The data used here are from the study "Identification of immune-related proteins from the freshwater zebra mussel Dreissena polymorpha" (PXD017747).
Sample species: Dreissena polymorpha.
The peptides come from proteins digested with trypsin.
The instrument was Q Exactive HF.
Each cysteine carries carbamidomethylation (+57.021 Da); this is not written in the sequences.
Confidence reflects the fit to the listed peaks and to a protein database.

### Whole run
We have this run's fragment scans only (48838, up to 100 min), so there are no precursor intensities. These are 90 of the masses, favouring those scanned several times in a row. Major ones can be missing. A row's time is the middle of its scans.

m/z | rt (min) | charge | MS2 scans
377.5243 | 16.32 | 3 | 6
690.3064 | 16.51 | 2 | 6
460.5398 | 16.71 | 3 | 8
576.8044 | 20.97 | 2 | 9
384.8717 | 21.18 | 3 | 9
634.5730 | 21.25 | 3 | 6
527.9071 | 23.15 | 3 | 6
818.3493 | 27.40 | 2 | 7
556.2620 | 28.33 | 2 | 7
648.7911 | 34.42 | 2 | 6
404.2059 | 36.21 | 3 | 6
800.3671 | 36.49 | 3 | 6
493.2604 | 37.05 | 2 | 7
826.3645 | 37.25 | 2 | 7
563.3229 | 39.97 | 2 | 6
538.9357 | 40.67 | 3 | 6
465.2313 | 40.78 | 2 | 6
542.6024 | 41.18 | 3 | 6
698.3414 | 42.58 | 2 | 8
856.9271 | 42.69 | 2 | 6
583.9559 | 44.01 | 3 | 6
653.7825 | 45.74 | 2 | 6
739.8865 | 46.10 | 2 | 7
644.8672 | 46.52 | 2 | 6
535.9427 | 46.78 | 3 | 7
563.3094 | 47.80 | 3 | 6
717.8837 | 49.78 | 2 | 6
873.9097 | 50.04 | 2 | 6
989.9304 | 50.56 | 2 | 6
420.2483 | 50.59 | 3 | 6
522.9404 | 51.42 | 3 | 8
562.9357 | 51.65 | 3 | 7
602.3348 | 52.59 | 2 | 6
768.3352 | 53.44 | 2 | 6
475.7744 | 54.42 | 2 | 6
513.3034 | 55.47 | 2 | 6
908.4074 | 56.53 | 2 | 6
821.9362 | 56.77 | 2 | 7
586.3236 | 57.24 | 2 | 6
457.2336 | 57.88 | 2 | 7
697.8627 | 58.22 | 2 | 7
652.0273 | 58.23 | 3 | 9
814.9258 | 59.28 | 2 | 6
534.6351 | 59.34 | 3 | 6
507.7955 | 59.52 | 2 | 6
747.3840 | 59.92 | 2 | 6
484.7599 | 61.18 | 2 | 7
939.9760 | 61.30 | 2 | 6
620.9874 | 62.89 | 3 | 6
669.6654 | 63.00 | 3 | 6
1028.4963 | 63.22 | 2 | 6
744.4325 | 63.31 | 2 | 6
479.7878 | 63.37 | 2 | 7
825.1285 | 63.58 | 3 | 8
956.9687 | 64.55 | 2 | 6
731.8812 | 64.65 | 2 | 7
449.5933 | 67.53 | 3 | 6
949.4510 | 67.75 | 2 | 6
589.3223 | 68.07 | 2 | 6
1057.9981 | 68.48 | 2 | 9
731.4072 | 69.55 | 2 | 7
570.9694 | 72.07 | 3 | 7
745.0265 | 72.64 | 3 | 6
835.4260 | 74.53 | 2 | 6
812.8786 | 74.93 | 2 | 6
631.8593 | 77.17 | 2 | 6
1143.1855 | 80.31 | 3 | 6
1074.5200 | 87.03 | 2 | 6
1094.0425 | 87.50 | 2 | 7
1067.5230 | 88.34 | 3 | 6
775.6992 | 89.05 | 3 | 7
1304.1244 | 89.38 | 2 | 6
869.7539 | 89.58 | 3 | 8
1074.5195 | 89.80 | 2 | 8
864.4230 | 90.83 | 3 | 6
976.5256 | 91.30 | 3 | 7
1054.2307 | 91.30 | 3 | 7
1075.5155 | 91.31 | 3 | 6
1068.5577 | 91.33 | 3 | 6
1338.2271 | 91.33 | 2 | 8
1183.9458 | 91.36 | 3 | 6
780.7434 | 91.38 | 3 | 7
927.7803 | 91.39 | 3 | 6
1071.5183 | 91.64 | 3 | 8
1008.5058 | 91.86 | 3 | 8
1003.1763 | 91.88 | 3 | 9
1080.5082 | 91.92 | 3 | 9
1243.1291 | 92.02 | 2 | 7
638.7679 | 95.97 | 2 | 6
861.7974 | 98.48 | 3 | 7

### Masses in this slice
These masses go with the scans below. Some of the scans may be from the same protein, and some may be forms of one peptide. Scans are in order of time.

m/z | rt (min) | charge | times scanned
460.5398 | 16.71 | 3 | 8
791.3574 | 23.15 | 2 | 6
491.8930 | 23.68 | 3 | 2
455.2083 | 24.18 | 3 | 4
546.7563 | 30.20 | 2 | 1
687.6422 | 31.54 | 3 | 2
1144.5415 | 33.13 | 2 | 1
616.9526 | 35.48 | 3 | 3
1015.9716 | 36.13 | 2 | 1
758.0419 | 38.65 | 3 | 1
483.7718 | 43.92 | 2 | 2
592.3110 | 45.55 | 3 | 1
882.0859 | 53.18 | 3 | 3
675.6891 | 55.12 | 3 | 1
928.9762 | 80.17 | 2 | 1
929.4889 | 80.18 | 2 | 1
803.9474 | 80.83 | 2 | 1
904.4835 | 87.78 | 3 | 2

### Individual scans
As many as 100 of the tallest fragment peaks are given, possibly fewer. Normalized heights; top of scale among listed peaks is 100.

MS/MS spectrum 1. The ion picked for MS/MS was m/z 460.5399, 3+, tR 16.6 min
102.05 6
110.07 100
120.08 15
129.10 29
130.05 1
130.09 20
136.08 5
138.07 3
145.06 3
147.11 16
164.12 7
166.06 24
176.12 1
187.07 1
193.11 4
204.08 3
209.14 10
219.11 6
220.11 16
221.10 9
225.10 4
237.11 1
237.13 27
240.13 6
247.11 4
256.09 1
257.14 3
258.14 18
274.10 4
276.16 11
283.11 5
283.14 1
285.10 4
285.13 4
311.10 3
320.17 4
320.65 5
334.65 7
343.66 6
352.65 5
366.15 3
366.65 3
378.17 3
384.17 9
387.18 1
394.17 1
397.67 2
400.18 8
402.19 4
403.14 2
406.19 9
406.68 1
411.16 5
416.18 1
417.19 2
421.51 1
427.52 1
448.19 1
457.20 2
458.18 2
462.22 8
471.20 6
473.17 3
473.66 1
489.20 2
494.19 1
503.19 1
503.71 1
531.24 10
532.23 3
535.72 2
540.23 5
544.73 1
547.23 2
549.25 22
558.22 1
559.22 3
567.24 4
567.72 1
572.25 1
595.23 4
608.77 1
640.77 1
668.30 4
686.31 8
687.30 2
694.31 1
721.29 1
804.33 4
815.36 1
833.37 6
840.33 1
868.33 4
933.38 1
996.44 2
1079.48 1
Ions assigned: 147.11 is y1 +K | 276.16 is y2 +E | 462.22 is y4 +GE | 549.25 is y5 +S | 686.31 is y6 +H | 343.66 is y6(2+) | 833.37 is y7 +F | 417.19 is y7(2+) | 996.44 is y8 +Y | 572.25 is y9(2+) +M[+15.9949] | 640.77 is y10(2+) +H | 237.13 is b2 +VH | 384.17 is b3 +M[+15.9949] | 547.23 is b4 +Y | 694.31 is b5 +F | 416.18 is b6(2+) +H | 129.10 is y1-H2O | 130.09 is y1-NH3 | 258.14 is y2-H2O | 531.24 is y5-H2O | 668.30 is y6-H2O | 334.65 is y6-H2O(2+) | 815.36 is y7-H2O | 1079.48 is y9-CH4SO | 608.77 is y10-CH4SO(2+) | 320.17 is b3-CH4SO | 366.15 is b3-H2O | 209.14 is a2 | 145.06 is int. SG | 187.07 is int. GE | 225.10 is int. HS | 256.09 is int. SGE-H2O | 257.14 is int. FH-CO | 274.10 is int. SGE | 283.11 is int. M[+15.9949]Y-CO | 285.10 is int. HM[+15.9949] | 285.13 is int. FH | 311.10 is int. M[+15.9949]Y | 403.14 is int. SGEE | 411.16 is int. HSGE | 448.19 is int. YFH | 458.18 is int. M[+15.9949]YF | 595.23 is int. HM[+15.9949]YF | 102.05 is imm. E | 110.07 is imm. H | 120.08 is imm. F | 136.08 is imm. Y
Assignment: VHM[+15.9949]YFHSGEEK (confidence 0.99)

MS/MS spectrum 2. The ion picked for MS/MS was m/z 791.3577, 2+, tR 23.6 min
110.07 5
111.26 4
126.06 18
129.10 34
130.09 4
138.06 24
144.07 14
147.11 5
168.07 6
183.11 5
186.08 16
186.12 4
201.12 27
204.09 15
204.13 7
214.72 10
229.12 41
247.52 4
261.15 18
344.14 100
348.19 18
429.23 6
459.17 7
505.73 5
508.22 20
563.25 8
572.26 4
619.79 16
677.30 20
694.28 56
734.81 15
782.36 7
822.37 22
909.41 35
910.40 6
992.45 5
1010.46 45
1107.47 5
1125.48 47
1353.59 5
Ions assigned: 147.11 is y1 +K | 204.13 is y2 +G | 261.15 is y3 +G | 348.19 is y4 +S | 508.22 is y5 +C | 694.28 is y7 +GE | 822.37 is y8 +K | 909.41 is y9 +S | 1010.46 is y10 +T | 505.73 is y10(2+) | 1125.48 is y11 +D | 563.25 is y11(2+) | 619.79 is y12(2+) +L | 1353.59 is y13 +D | 677.30 is y13(2+) | 734.81 is y14(2+) +D | 229.12 is b2 +LD | 344.14 is b3 +D | 572.26 is b5 +LD | 129.10 is y1-H2O | 130.09 is y1-NH3 | 186.12 is y2-H2O | 992.45 is y10-H2O | 1107.47 is y11-H2O | 201.12 is a2 | 782.36 is precursor-H2O(2+) | 459.17 is int. DDLD
Assignment: LDDLDTSKGECSGGK (confidence 0.99)

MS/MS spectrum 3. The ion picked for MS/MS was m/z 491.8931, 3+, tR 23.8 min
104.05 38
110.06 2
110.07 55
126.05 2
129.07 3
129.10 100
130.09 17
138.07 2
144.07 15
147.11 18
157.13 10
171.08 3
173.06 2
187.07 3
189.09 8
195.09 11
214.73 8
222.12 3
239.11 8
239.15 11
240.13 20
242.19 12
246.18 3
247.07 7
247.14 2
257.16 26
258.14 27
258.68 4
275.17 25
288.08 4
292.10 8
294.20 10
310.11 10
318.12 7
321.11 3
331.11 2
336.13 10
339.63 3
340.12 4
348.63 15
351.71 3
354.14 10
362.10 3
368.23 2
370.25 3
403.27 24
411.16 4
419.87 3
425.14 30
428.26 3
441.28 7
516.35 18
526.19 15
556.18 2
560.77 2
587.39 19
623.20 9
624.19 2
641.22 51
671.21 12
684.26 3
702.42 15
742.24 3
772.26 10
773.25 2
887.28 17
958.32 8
Ions assigned: 147.11 is y1 +K | 275.17 is y2 +Q | 403.27 is y3 +K | 516.35 is y4 +L | 258.68 is y4(2+) | 587.39 is y5 +A | 294.20 is y5(2+) | 702.42 is y6 +D | 351.71 is y6(2+) | 560.77 is y10(2+) | 419.87 is y11(3+) +H | 354.14 is b3 +DTH | 411.16 is b4 +G | 526.19 is b5 +D | 641.22 is b6 +D | 321.11 is b6(2+) | 772.26 is b7 +M | 887.28 is b8 +D | 958.32 is b9 +A | 129.10 is y1-H2O | 130.09 is y1-NH3 | 257.16 is y2-H2O | 258.14 is y2-NH3 | 336.13 is b3-H2O | 623.20 is b6-H2O | 189.09 is a2 | 173.06 is int. GD | 187.07 is int. DA | 195.09 is int. HG | 239.11 is int. TH | 242.19 is int. LK | 247.07 is int. DM | 288.08 is int. GDD | 310.11 is int. HGD | 362.10 is int. DDM | 370.25 is int. LKQ | 425.14 is int. HGDD | 441.28 is int. ALKQ | 104.05 is imm. M | 110.07 is imm. H
Assignment: DTHGDDMDALKQK (confidence 0.99)

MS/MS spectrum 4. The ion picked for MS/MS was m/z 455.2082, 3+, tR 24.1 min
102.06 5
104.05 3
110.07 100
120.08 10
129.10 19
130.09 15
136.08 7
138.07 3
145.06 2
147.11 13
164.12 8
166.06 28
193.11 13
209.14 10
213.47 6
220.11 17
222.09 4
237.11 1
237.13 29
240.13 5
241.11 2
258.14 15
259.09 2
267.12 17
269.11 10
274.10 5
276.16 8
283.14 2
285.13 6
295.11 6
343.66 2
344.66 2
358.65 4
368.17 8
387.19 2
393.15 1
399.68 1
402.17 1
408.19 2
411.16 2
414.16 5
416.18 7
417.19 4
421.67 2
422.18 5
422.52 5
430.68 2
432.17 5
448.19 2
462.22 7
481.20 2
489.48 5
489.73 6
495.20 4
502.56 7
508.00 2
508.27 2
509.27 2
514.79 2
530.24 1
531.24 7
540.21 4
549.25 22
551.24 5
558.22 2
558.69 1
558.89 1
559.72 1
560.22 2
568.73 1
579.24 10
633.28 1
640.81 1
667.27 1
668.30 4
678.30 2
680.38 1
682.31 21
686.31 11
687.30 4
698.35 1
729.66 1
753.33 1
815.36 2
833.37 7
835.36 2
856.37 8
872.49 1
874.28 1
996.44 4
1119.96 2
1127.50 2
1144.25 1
Against scan 1, the neutral mass is about 16.00 Da lighter. Shared peaks include scan 1's y2, y4, y5, y6, y6(2+), y7, y7(2+) and y8. Shifted by that mass, divided by the ion's charge: scan 1's b3 to 368.17, b4 to 531.24, b5 to 678.30, b6(2+) to 408.19.
Ions assigned: 147.11 is y1 +K | 276.16 is y2 +E | 462.22 is y4 +GE | 549.25 is y5 +S | 686.31 is y6 +H | 343.66 is y6(2+) | 833.37 is y7 +F | 417.19 is y7(2+) | 996.44 is y8 +Y | 422.18 is y10(3+) +HM | 237.13 is b2 +VH | 368.17 is b3 +M | 531.24 is b4 +Y | 678.30 is b5 +F | 815.36 is b6 +H | 408.19 is b6(2+) | 129.10 is y1-H2O | 130.09 is y1-NH3 | 258.14 is y2-H2O | 387.19 is y3-H2O | 668.30 is y6-H2O | 209.14 is a2 | 682.31 is precursor(2+) | 145.06 is int. SG | 241.11 is int. HM-CO | 259.09 is int. EE | 267.12 is int. MY-CO | 269.11 is int. HM | 274.10 is int. SGE | 285.13 is int. FH | 295.11 is int. MY | 411.16 is int. HSGE | 432.17 is int. HMY | 448.19 is int. YFH | 579.24 is int. HMYF | 102.06 is imm. E | 104.05 is imm. M | 110.07 is imm. H | 120.08 is imm. F | 136.08 is imm. Y | 422.52 is y10(3+) 13C
Assignment: VHMYFHSGEEK (confidence 0.99)

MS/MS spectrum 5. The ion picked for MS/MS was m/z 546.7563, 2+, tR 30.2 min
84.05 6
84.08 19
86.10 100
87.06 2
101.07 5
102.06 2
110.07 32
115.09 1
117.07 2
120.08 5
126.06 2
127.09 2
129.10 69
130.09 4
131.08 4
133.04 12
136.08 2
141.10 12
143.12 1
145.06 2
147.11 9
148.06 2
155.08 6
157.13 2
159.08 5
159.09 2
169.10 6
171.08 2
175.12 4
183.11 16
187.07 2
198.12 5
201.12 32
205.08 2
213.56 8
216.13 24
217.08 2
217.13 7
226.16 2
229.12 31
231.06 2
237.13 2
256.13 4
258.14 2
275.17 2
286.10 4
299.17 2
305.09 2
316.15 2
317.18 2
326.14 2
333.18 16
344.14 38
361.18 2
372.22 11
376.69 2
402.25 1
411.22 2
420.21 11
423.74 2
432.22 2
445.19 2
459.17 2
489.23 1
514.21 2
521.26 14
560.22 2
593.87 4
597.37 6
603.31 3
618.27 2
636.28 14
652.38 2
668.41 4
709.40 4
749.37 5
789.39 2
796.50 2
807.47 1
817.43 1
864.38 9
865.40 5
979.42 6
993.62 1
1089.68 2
Compared with scan 2, the neutral mass is about 489.20 Da lighter. The peaks in common include scan 2's b2 and b3. Shifted by that mass: that scan's y7 to 205.08 (y2 here), y8 to 333.18 (y3 here), y9 to 420.21 (y4 here), y10 to 521.26 (y5 here), y11 to 636.28 (y6 here).
Ions assigned: 148.06 is y1 +E | 205.08 is y2 +G | 333.18 is y3 +K | 420.21 is y4 +S | 521.26 is y5 +T | 636.28 is y6 +D | 749.37 is y7 +L | 979.42 is y9 +DD | 229.12 is b2 +LD | 344.14 is b3 +D | 187.07 is y2-H2O | 618.27 is y6-H2O | 326.14 is b3-H2O | 201.12 is a2 | 316.15 is a3 | 198.12 is int. SK-H2O | 216.13 is int. SK | 217.08 is int. DT | 231.06 is int. DD | 299.17 is int. TSK-H2O | 317.18 is int. TSK | 445.19 is int. DLDT | 459.17 is int. DDLD | 84.05 is imm. E-H2O | 84.08 is imm. K-NH3 | 86.10 is imm. L/I | 102.06 is imm. E
Assignment: LDDLDTSKGE (confidence 0.99)

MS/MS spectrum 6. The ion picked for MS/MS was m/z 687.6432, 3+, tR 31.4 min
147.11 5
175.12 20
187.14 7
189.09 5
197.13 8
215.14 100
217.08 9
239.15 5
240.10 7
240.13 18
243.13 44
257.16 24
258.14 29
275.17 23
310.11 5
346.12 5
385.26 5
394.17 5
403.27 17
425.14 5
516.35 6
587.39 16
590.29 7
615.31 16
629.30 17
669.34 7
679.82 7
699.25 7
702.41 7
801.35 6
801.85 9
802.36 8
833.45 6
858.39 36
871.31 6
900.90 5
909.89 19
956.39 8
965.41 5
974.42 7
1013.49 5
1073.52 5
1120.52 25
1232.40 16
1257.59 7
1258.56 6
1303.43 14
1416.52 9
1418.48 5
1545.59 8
Compared with scan 3, the neutral mass is about 587.25 Da heavier. Recurring here: that scan's y1, y2, y3, y4, y5 and y6. Moved by the same mass: scan 3's b9 to 1545.59 (b14 here).
Ions assigned: 147.11 is y1 +K | 275.17 is y2 +Q | 403.27 is y3 +K | 516.35 is y4 +L | 587.39 is y5 +A | 702.41 is y6 +D | 833.45 is y7 +M | 1120.52 is y10 +GDD | 1257.59 is y11 +H | 629.30 is y11(2+) | 679.82 is y12(2+) +T | 801.85 is y14(2+) +ED | 909.89 is y16(2+) +SQ[+0.9840] | 974.42 is y17(2+) +E | 243.13 is b2 +LE | 1545.59 is b14 | 257.16 is y2-H2O | 258.14 is y2-NH3 | 385.26 is y3-H2O | 900.90 is y16-H2O(2+) | 965.41 is y17-H2O(2+) | 215.14 is a2 | 189.09 is int. ES-CO | 217.08 is int. ES | 346.12 is int. ESQ[+0.9840] | 425.14 is int. HGDD
Assignment: LESQ[+0.9840]EDTHGDDMDALKQK (confidence 0.95)

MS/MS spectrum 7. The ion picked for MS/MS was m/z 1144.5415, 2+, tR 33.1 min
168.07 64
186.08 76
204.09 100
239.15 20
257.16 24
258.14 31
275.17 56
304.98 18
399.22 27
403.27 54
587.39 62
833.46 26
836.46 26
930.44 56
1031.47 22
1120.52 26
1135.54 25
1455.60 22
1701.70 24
Compared with scan 6, the neutral mass is about 227.16 Da heavier. Recurring here: scan 6's y2, y3, y5, y7 and y10.
Ions assigned: 275.17 is y2 +QK | 403.27 is y3 +K | 587.39 is y5 +AL | 833.46 is y7 +MD | 1120.52 is y10 +GDD | 930.44 is b8 | 1455.60 is b13 | 1701.70 is b15 +MD | 257.16 is y2-H2O | 258.14 is y2-NH3 | 1135.54 is precursor-H2O(2+)
Assignment: VKLESQ[+0.9840]EDTHGDDMDALKQK (confidence 0.75); else VKLESQEDTHGDDMDALKQK isolated at M+1 (confidence 0.05)

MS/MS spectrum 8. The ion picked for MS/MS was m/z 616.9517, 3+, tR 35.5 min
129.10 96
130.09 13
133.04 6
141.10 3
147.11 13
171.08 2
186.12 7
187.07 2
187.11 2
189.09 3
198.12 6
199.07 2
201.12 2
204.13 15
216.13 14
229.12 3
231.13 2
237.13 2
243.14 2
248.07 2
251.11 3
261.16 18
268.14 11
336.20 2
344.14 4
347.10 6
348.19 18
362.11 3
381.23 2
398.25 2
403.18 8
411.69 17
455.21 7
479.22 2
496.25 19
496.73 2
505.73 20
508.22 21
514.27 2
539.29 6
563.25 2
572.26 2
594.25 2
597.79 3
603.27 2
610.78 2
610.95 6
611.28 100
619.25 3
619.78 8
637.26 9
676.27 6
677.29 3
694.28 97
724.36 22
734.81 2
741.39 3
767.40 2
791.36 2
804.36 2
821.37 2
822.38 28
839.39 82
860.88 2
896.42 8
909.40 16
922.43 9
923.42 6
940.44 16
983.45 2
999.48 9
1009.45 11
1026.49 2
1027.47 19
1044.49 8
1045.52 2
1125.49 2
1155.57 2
Relative to scan 2, the neutral mass is about 267.13 Da heavier. The peaks in common include scan 2's y8, y9, y10(2+), y11, y11(2+), y12(2+), y13(2+) and y14(2+). Shifted by that mass: that scan's b2 to 496.25 (b4 here), b3 to 611.28 (b5 here), b5 to 839.39 (b7 here).
Ions assigned: 147.11 is y1 +K | 204.13 is y2 +G | 261.16 is y3 +G | 348.19 is y4 +S | 508.22 is y5 +C | 637.26 is y6 +E | 694.28 is y7 +G | 822.38 is y8 +K | 411.69 is y8(2+) | 909.40 is y9 +S | 455.21 is y9(2+) | 505.73 is y10(2+) +T | 1125.49 is y11 +D | 563.25 is y11(2+) | 619.78 is y12(2+) +L | 677.29 is y13(2+) +D | 734.81 is y14(2+) +D | 791.36 is y15(2+) +L | 268.14 is b2 +[-17.0265]-QR | 381.23 is b3 +L | 496.25 is b4 +D | 611.28 is b5 +D | 724.36 is b6 +L | 839.39 is b7 +D | 940.44 is b8 +T | 1027.47 is b9 +S | 1155.57 is b10 +K | 129.10 is y1-H2O | 130.09 is y1-NH3 | 186.12 is y2-H2O | 187.11 is y2-NH3 | 243.14 is y3-H2O | 619.25 is y6-H2O | 676.27 is y7-H2O | 804.36 is y8-H2O | 403.18 is y8-NH3(2+) | 496.73 is y10-H2O(2+) | 610.78 is y12-H2O(2+) | 251.11 is b2-NH3 | 479.22 is b4-NH3 | 594.25 is b5-NH3 | 821.37 is b7-H2O | 922.43 is b8-H2O | 923.42 is b8-NH3 | 1009.45 is b9-H2O | 597.79 is b11-H2O(2+) | 999.48 is a9 | 610.95 is precursor-H2O(3+) | 171.08 is int. TS-H2O | 187.07 is int. GE | 189.09 is int. TS | 198.12 is int. SK-H2O | 201.12 is int. LD-CO | 216.13 is int. SK | 229.12 is int. LD | 248.07 is int. CS | 347.10 is int. GEC | 362.11 is int. CSGG | 133.04 is imm. C(cam)
Assignment: [-17.0265]-QRLDDLDTSKGECSGGK (confidence 0.99)

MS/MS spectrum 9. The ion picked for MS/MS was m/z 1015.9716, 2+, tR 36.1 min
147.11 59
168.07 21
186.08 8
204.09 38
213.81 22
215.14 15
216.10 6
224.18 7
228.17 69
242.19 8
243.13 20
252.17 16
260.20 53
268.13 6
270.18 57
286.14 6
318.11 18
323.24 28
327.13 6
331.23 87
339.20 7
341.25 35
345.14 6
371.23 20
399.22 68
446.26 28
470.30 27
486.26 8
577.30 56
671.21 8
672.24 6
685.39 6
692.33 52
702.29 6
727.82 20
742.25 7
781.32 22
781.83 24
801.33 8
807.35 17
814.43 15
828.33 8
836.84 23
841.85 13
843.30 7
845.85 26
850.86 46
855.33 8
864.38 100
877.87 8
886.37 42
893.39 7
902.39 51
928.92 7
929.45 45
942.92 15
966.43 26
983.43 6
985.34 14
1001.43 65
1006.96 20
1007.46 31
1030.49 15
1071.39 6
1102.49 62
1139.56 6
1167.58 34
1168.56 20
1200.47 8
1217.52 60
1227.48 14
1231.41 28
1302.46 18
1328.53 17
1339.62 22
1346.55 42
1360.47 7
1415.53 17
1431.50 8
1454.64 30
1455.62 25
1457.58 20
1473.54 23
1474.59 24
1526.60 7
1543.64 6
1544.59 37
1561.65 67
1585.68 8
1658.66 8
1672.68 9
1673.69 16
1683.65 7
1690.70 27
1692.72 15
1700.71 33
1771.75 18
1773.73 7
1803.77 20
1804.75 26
Ions assigned: 147.11 is y1 +K | 260.20 is y2 +L | 331.23 is y3 +A | 446.26 is y4 +D | 577.30 is y5 +M | 692.33 is y6 +D | 807.35 is y7 +D | 864.38 is y8 +G | 1001.43 is y9 +H | 1102.49 is y10 +T | 1217.52 is y11 +D | 1346.55 is y12 +E | 1474.59 is y13 +Q | 1561.65 is y14 +S | 781.32 is y14(2+) | 1690.70 is y15 +E | 845.85 is y15(2+) | 1803.77 is y16 +L | 902.39 is y16(2+) | 966.43 is y17(2+) +K | 228.17 is b2 +VK | 341.25 is b3 +L | 470.30 is b4 +E | 685.39 is b6 +SQ | 814.43 is b7 +E | 929.45 is b8 +D | 1030.49 is b9 +T | 1167.58 is b10 +H | 1339.62 is b12 +GD | 1454.64 is b13 +D | 727.82 is b13(2+) | 1585.68 is b14 +M | 1700.71 is b15 +D | 850.86 is b15(2+) | 1771.75 is b16 +A | 886.37 is b16(2+) | 942.92 is b17(2+) +L | 242.19 is y2-H2O | 983.43 is y9-H2O | 1200.47 is y11-NH3 | 1328.53 is y12-H2O | 1457.58 is y13-NH3 | 1543.64 is y14-H2O | 1544.59 is y14-NH3 | 1672.68 is y15-H2O | 836.84 is y15-H2O(2+) | 893.39 is y16-H2O(2+) | 323.24 is b3-H2O | 1683.65 is b15-NH3 | 841.85 is b15-H2O(2+) | 877.87 is b16-NH3(2+) | 1139.56 is a10 | 1006.96 is precursor-H2O(2+) | 1007.46 is precursor-NH3(2+) | 215.14 is int. LE-CO | 216.10 is int. SQ | 243.13 is int. LE | 318.11 is int. MDA | 345.14 is int. ESQ | 371.23 is int. KLE | 781.83 is y14(2+) 13C | 1673.69 is y15-H2O 13C
Assignment: VKLESQEDTHGDDMDALK (confidence 0.99)

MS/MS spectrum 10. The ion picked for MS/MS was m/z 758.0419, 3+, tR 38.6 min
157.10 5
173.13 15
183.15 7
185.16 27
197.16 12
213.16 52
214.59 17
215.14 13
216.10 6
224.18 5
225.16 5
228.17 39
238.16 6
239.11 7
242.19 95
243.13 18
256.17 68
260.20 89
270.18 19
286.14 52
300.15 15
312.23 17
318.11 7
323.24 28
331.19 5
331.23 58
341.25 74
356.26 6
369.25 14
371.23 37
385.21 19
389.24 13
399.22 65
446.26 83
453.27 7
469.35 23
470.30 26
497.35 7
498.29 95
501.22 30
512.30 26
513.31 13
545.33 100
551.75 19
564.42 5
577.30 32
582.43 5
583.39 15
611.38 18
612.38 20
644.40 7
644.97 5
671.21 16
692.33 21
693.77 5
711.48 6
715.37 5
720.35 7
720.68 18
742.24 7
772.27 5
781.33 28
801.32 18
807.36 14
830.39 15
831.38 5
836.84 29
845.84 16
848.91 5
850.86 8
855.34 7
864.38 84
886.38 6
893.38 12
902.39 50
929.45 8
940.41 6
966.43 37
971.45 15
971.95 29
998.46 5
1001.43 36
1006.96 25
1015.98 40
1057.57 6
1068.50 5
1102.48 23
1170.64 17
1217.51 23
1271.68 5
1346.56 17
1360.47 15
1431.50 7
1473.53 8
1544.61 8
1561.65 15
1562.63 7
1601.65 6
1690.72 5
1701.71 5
Relative to scan 9, the neutral mass is about 241.18 Da heavier. Recurring here: that scan's y10, y11, y12, y14, y14(2+), y15(2+), y16(2+) and y17(2+). Moved by the same mass: scan 9's b2 to 469.35 (b4 here), b3 to 582.43 (b5 here), b4 to 711.48 (b6 here), b8 to 1170.64 (b10 here), b9 to 1271.68 (b11 here).
Ions assigned: 260.20 is y2 +LK | 331.23 is y3 +A | 446.26 is y4 +D | 577.30 is y5 +M | 692.33 is y6 +D | 807.36 is y7 +D | 864.38 is y8 +G | 1001.43 is y9 +H | 501.22 is y9(2+) | 1102.48 is y10 +T | 551.75 is y10(2+) | 1217.51 is y11 +D | 1346.56 is y12 +E | 1561.65 is y14 +SQ | 781.33 is y14(2+) | 845.84 is y15(2+) +E | 902.39 is y16(2+) +L | 966.43 is y17(2+) +K | 1015.98 is y18(2+) +V | 720.35 is y19(3+) +K | 242.19 is b2 +IK | 341.25 is b3 +V | 469.35 is b4 +K | 582.43 is b5 +L | 711.48 is b6 +E | 1170.64 is b10 | 1271.68 is b11 +T | 971.45 is b17(2+) | 1006.96 is b18(2+) +A | 1544.61 is y14-NH3 | 836.84 is y15-H2O(2+) | 893.38 is y16-H2O(2+) | 224.18 is b2-H2O | 225.16 is b2-NH3 | 323.24 is b3-H2O | 564.42 is b5-H2O | 998.46 is b18-NH3(2+) | 215.14 is int. LE-CO | 216.10 is int. SQ | 228.17 is int. KV | 239.11 is int. TH | 243.13 is int. LE | 300.15 is int. DAL | 318.11 is int. MDA | 356.26 is int. KVK | 371.23 is int. KLE | 470.30 is int. VKLE | 971.95 is b17(2+) 13C
Assignment: IKVKLESQEDTHGDDMDALK (confidence 0.99)

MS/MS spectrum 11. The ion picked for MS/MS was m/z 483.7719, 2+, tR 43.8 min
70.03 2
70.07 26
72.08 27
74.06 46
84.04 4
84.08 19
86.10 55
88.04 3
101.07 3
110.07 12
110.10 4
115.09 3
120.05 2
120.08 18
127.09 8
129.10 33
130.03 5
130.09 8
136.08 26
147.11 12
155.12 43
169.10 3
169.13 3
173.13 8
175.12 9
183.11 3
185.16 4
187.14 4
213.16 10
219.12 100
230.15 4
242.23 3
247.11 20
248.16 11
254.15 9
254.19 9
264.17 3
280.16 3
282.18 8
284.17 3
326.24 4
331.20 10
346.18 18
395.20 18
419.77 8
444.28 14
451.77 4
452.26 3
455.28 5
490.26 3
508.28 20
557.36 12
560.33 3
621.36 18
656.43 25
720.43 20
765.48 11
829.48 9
Ions assigned: 147.11 is y1 +K | 248.16 is y2 +T | 395.20 is y3 +M[+15.9949] | 508.28 is y4 +L | 621.36 is y5 +I | 346.18 is b3 +MLT | 129.10 is y1-H2O | 130.09 is y1-NH3 | 230.15 is y2-H2O | 331.20 is y3-CH4SO | 444.28 is y4-CH4SO | 557.36 is y5-CH4SO | 451.77 is precursor-CH4SO(2+) | 74.06 is imm. T | 84.08 is imm. K-NH3 | 86.10 is imm. L/I
Assignment: MLTILM[+15.9949]TK (confidence 0.85)

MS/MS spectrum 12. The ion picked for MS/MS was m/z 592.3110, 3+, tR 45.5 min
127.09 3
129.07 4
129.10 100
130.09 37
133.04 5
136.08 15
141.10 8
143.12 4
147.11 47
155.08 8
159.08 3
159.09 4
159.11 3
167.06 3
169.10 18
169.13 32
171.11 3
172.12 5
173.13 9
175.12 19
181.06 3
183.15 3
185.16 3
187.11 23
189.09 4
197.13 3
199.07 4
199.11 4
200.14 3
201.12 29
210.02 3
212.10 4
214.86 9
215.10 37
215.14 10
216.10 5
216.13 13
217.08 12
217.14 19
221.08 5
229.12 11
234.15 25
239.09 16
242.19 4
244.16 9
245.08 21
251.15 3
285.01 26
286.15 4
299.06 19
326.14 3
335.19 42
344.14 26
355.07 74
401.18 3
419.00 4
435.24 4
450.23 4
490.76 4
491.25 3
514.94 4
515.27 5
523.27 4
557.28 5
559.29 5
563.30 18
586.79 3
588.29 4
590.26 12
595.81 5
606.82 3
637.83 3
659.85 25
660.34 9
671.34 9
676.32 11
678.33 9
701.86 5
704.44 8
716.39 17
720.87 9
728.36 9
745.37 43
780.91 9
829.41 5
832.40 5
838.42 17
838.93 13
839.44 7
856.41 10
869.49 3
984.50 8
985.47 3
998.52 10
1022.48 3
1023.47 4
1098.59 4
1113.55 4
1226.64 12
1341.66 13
Ions assigned: 147.11 is y1 +K | 234.15 is y2 +S | 335.19 is y3 +T | 450.23 is y4 +D | 563.30 is y5 +L | 678.33 is y6 +D | 595.81 is y10(2+) | 659.85 is y11(2+) +K | 716.39 is y12(2+) +L | 780.91 is y13(2+) +E | 838.42 is y14(2+) +D | 559.29 is y14(3+) | 215.10 is b2 +VD | 344.14 is b3 +E | 869.49 is b7 | 435.24 is b7(2+) | 606.82 is b10(2+) +LDD | 720.87 is b12(2+) +LD | 129.10 is y1-H2O | 130.09 is y1-NH3 | 216.13 is y2-H2O | 523.27 is y9-NH3(2+) | 586.79 is y10-H2O(2+) | 829.41 is y14-H2O(2+) | 326.14 is b3-H2O | 187.11 is a2
Assignment: VDELKQRLDDLDTSK (confidence 0.99)

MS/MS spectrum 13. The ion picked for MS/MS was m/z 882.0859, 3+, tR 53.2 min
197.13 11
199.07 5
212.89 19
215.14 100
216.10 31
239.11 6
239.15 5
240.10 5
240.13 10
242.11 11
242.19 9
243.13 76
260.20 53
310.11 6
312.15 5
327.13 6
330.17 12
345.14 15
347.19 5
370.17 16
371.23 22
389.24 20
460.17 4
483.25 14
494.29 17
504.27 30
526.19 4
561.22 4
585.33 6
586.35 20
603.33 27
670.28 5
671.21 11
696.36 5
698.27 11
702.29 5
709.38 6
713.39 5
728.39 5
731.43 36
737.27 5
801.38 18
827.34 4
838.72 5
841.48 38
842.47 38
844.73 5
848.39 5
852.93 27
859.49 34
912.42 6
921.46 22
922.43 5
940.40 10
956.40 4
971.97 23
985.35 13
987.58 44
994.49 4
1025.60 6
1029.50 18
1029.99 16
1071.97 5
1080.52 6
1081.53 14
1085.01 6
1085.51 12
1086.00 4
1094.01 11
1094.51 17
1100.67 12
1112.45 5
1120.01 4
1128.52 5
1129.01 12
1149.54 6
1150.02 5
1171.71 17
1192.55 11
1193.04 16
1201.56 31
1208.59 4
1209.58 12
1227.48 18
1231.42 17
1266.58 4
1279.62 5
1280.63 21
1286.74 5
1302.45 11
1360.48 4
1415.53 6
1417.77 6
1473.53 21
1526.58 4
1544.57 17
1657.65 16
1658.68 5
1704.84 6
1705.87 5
Ions assigned: 260.20 is y2 +LK | 389.24 is y3 +E | 504.27 is y4 +D | 603.33 is y5 +V | 731.43 is y6 +K | 859.49 is y7 +Q | 987.58 is y8 +K | 494.29 is y8(2+) | 1100.67 is y9 +L | 1171.71 is y10 +A | 586.35 is y10(2+) | 1286.74 is y11 +D | 1417.77 is y12 +M | 709.38 is y12(2+) | 1704.84 is y15 +GDD | 852.93 is y15(2+) | 921.46 is y16(2+) +H | 971.97 is y17(2+) +T | 1029.50 is y18(2+) +D | 1094.01 is y19(2+) +E | 1201.56 is y21(2+) +SQ | 801.38 is y21(3+) | 243.13 is b2 +LE | 330.17 is b3 +S | 702.29 is b6 +QED | 940.40 is b8 +TH | 1112.45 is b10 +GD | 1227.48 is b11 +D | 1473.53 is b13 +MD | 737.27 is b13(2+) | 1544.57 is b14 +A | 1657.65 is b15 +L | 1128.52 is b20(2+) | 1193.04 is b21(2+) +E | 242.19 is y2-H2O | 371.23 is y3-H2O | 585.33 is y5-H2O | 841.48 is y7-H2O | 842.47 is y7-NH3 | 1085.01 is y19-H2O(2+) | 1085.51 is y19-NH3(2+) | 1149.54 is y20-NH3(2+) | 1192.55 is y21-H2O(2+) | 312.15 is b3-H2O | 1526.58 is b14-H2O | 1120.01 is b20-NH3(2+) | 215.14 is a2 | 216.10 is int. SQ | 239.11 is int. TH | 327.13 is int. ESQ-H2O | 345.14 is int. ESQ | 460.17 is int. SQED | 1094.51 is y19(2+) 13C
Assignment: LESQEDTHGDDMDALKQKVDELK (confidence 0.99)

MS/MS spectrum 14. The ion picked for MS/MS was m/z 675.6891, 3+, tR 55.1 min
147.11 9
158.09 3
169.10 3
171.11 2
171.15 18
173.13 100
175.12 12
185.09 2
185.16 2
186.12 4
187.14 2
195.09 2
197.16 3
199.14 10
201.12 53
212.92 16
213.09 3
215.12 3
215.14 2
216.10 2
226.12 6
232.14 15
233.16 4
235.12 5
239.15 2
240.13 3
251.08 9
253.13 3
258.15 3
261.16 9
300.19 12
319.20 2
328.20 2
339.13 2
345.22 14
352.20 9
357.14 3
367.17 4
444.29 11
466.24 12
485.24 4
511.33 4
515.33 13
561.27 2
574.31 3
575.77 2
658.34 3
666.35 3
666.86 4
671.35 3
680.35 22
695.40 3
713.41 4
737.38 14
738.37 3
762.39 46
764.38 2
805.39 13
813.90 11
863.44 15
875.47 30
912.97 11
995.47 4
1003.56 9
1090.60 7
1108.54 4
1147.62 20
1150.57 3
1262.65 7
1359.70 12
Ions assigned: 175.12 is y1 +R | 232.14 is y2 +G | 345.22 is y3 +I | 444.29 is y4 +V | 515.33 is y5 +A | 762.39 is y7 +SC | 875.47 is y8 +L | 1003.56 is y9 +K | 1090.60 is y10 +S | 1147.62 is y11 +G | 574.31 is y11(2+) | 1262.65 is y12 +D | 1359.70 is y13 +P | 680.35 is y13(2+) | 737.38 is y14(2+) +N | 813.90 is y15(2+) +H[+15.9949] | 863.44 is y16(2+) +V | 912.97 is y17(2+) +V | 201.12 is b2 +SI | 300.19 is b3 +V | 666.35 is b6 +VH[+15.9949]N | 1150.57 is b11 | 158.09 is y1-NH3 | 215.12 is y2-NH3 | 328.20 is y3-NH3 | 658.34 is y6-NH3 | 671.35 is y13-H2O(2+) | 805.39 is y15-NH3(2+) | 666.86 is b13-H2O(2+) | 173.13 is a2 | 171.11 is int. AV | 171.15 is int. VV-CO | 185.09 is int. PD-CO | 199.14 is int. VV | 213.09 is int. PD | 253.13 is int. VH[+15.9949] | 352.20 is int. VVH[+15.9949] | 357.14 is int. PDGS | 367.17 is int. VH[+15.9949]N | 466.24 is int. VVH[+15.9949]N | 485.24 is int. PDGSK
Assignment: SIVVH[+15.9949]NPDGSKLSCAVIGR (confidence 0.90)

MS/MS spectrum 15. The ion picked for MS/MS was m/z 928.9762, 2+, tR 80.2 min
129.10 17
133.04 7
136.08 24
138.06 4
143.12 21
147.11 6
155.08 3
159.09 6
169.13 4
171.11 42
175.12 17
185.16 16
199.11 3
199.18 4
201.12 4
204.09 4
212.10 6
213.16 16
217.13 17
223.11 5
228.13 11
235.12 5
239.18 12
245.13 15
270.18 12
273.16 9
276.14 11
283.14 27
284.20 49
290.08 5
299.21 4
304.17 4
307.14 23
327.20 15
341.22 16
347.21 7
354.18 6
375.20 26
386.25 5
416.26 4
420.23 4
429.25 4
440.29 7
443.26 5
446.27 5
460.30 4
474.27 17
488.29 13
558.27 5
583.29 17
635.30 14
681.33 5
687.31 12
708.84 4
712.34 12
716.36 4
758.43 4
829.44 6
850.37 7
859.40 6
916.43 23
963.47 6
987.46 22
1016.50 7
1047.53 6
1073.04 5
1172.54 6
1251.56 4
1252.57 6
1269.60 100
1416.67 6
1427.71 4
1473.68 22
Ions assigned: 147.11 is y1 +K | 307.14 is y2 +C | 420.23 is y3 +L | 583.29 is y4 +Y | 712.34 is y5 +E | 859.40 is y6 +F | 916.43 is y7 +G | 987.46 is y8 +A | 558.27 is y9(2+) +Q | 1172.54 is y10 +G | 1269.60 is y11 +P | 635.30 is y11(2+) | 1416.67 is y12 +F | 708.84 is y12(2+) | 1473.68 is y13 +G | 171.11 is b2 +AV | 284.20 is b3 +I | 440.29 is b5 +VG | 129.10 is y1-H2O | 1252.57 is y11-NH3 | 143.12 is a2 | 155.08 is int. PG | 185.16 is int. VI-CO | 213.16 is int. VI | 217.13 is int. FP-CO | 245.13 is int. FP | 270.18 is int. IVG | 276.14 is int. AGF | 283.14 is int. PGQ | 304.17 is int. VGF | 354.18 is int. PGQA | 133.04 is imm. C(cam) | 136.08 is imm. Y
Assignment: AVIVGFPGQAGFEYLCK isolated at M+1 (confidence 0.99)

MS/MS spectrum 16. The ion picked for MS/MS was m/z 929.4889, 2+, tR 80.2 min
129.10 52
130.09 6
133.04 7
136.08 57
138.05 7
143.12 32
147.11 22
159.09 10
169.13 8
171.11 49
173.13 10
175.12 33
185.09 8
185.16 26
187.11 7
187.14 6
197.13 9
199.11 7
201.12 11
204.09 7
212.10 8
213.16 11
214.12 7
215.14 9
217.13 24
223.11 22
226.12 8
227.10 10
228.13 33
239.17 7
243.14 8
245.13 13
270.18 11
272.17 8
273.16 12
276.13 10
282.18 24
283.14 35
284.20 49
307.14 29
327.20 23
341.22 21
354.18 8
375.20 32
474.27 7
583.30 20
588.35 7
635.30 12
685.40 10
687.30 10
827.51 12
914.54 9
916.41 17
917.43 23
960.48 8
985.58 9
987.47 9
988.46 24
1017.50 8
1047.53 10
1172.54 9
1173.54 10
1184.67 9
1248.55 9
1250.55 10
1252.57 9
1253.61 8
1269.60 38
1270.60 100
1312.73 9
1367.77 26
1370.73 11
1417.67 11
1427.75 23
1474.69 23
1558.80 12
Ions assigned: 147.11 is y1 +K | 307.14 is y2 +C | 583.30 is y4 +YL | 916.41 is y7 +GFE | 987.47 is y8 +A | 1172.54 is y10 +GQ | 1269.60 is y11 +P | 635.30 is y11(2+) | 171.11 is b2 +AV | 284.20 is b3 +I | 129.10 is y1-H2O | 130.09 is y1-NH3 | 1252.57 is y11-NH3 | 143.12 is a2 | 270.18 is int. IVG | 276.13 is int. AGF | 283.14 is int. PGQ | 354.18 is int. PGQA | 133.04 is imm. C(cam) | 136.08 is imm. Y | 1173.54 is y10 13C | 1270.60 is y11 13C
Assignment: AVIVGFPGQAGFEYLCK isolated at M+2 (confidence 0.90)

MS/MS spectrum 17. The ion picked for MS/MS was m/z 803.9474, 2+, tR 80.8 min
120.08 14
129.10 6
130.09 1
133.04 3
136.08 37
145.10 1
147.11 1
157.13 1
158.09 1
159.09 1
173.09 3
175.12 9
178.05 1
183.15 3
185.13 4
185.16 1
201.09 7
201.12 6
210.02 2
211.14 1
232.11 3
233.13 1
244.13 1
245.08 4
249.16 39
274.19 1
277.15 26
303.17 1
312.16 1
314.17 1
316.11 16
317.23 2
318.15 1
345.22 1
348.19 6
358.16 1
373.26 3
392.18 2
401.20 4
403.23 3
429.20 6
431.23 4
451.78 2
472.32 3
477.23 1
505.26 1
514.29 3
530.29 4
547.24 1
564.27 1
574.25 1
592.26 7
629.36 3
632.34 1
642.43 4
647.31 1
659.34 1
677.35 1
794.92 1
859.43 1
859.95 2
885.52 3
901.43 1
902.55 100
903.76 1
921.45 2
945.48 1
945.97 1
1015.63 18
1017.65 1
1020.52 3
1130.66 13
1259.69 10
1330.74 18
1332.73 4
Ions assigned: 175.12 is y1 +R | 274.19 is y2 +V | 373.26 is y3 +V | 472.32 is y4 +V | 642.43 is y6 +GL | 902.55 is y8 +PY | 451.78 is y8(2+) | 1015.63 is y9 +I | 1130.66 is y10 +D | 1259.69 is y11 +E | 1330.74 is y12 +A | 277.15 is b2 +YL | 348.19 is b3 +A | 477.23 is b4 +E | 592.26 is b5 +D | 158.09 is y1-NH3 | 885.52 is y8-NH3 | 574.25 is b5-H2O | 249.16 is a2 | 564.27 is a5 | 157.13 is int. LA-CO | 173.09 is int. AE-CO | 183.15 is int. IP-CO | 185.13 is int. LA | 201.09 is int. AE | 211.14 is int. IP | 245.08 is int. ED | 314.17 is int. LAE | 316.11 is int. AED | 318.15 is int. PYG | 358.16 is int. EDI | 429.20 is int. LAED | 431.23 is int. IPYG | 530.29 is int. PYGLV | 629.36 is int. PYGLVV | 136.08 is imm. Y
Assignment: YLAEDIPYGLVVVR (confidence 0.99)

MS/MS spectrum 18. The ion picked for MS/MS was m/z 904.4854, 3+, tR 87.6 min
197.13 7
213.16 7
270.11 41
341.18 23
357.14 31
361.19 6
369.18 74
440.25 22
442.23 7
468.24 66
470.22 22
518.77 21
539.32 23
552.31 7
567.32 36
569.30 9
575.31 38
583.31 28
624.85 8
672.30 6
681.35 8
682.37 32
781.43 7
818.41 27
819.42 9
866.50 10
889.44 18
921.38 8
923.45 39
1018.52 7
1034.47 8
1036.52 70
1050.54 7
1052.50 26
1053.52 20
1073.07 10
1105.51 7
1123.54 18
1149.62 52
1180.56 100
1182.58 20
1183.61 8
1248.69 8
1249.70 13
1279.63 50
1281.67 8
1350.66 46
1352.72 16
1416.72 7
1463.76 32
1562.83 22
Ions assigned: 552.31 is y4 | 681.35 is y5 +E | 341.18 is y5(2+) | 818.41 is y6 +H | 889.44 is y7 +A | 1052.50 is y8 +Y | 1123.54 is y9 +A | 1180.56 is y10 +G | 1279.63 is y11 +V | 1350.66 is y12 +A | 1463.76 is y13 +L | 1562.83 is y14 +V | 1073.07 is y20(2+) | 197.13 is b2 +VP | 369.18 is b4 +GD | 468.24 is b5 +V | 567.32 is b6 +V | 923.45 is b10 | 1036.52 is b11 +I | 1149.62 is b12 +I | 1248.69 is b13 +V | 1105.51 is y9-H2O | 1018.52 is b11-H2O | 440.25 is a5 | 539.32 is a6 | 213.16 is int. IV | 270.11 is int. PGD | 357.14 is int. PGSD | 470.22 is int. PGSDI | 583.31 is int. PGSDII
Assignment: VPGDVVPGSDIIVLAVGAYAHEEYLK (confidence 0.55); else PVGDVVPGSDIIVLAVGAYAHEEYLK (confidence 0.45)

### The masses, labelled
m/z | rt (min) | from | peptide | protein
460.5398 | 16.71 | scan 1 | VHM[+15.9949]YFHSGEEK | Superoxide dismutase copper/zinc binding domain-containing protein (A0A9D4JL19)
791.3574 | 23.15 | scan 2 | LDDLDTSKGECSGGK | Superoxide dismutase copper/zinc binding domain-containing protein (A0A9D4JL19)
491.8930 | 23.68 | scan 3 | DTHGDDMDALKQK | Superoxide dismutase copper/zinc binding domain-containing protein (A0A9D4JL19)
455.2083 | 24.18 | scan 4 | VHMYFHSGEEK | Superoxide dismutase copper/zinc binding domain-containing protein (A0A9D4JL19)
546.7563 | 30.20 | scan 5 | LDDLDTSKGE | Superoxide dismutase copper/zinc binding domain-containing protein (A0A9D4JL19)
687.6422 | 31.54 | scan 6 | LESQ[+0.9840]EDTHGDDMDALKQK | Superoxide dismutase copper/zinc binding domain-containing protein (A0A9D4JL19)
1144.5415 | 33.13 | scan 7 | VKLESQ[+0.9840]EDTHGDDMDALKQK (uncertain) | Superoxide dismutase copper/zinc binding domain-containing protein (A0A9D4JL19), if the peptide is right
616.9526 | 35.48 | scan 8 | [-17.0265]-QRLDDLDTSKGECSGGK | Superoxide dismutase copper/zinc binding domain-containing protein (A0A9D4JL19)
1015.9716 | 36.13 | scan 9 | VKLESQEDTHGDDMDALK | Superoxide dismutase copper/zinc binding domain-containing protein (A0A9D4JL19)
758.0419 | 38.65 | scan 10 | IKVKLESQEDTHGDDMDALK | Superoxide dismutase copper/zinc binding domain-containing protein (A0A9D4JL19)
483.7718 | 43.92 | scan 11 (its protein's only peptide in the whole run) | MLTILM[+15.9949]TK | Huntingtin (A0A9D4EXM4) (rests on one peptide)
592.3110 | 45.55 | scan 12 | VDELKQRLDDLDTSK | Superoxide dismutase copper/zinc binding domain-containing protein (A0A9D4JL19)
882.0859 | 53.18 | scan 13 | LESQEDTHGDDMDALKQKVDELK | Superoxide dismutase copper/zinc binding domain-containing protein (A0A9D4JL19)
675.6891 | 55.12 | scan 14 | SIVVH[+15.9949]NPDGSKLSCAVIGR | Superoxide dismutase copper/zinc binding domain-containing protein (A0A9D4JL19)
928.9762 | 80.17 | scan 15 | AVIVGFPGQAGFEYLCK isolated at M+1 | Opine dehydrogenase domain-containing protein (A0A9D4BGY0)
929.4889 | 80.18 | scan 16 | AVIVGFPGQAGFEYLCK isolated at M+2 | Opine dehydrogenase domain-containing protein (A0A9D4BGY0)
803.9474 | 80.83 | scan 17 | YLAEDIPYGLVVVR | Opine dehydrogenase domain-containing protein (A0A9D4BGY0)
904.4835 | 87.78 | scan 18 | VPGDVVPGSDIIVLAVGAYAHEEYLK (uncertain) | Opine dehydrogenase domain-containing protein (A0A9D4BGY0), if the peptide is right

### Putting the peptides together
- Scans 1, 2, 3, 4, 5, 6, 8, 9, 10, 12, 13 and 14: 11 peptides of Superoxide dismutase copper/zinc binding domain-containing protein (DPMN_117744, A0A9D4JL19). These scans cover residues 34-88 and 223-241 of its 268 residues. Scan 7 may belong here too.
- Scans 15, 16 and 17: 2 peptides of Opine dehydrogenase domain-containing protein (DPMN_082566, A0A9D4BGY0). These scans cover residues 112-128 and 328-341 of its 417 residues. Scan 18 may belong here too.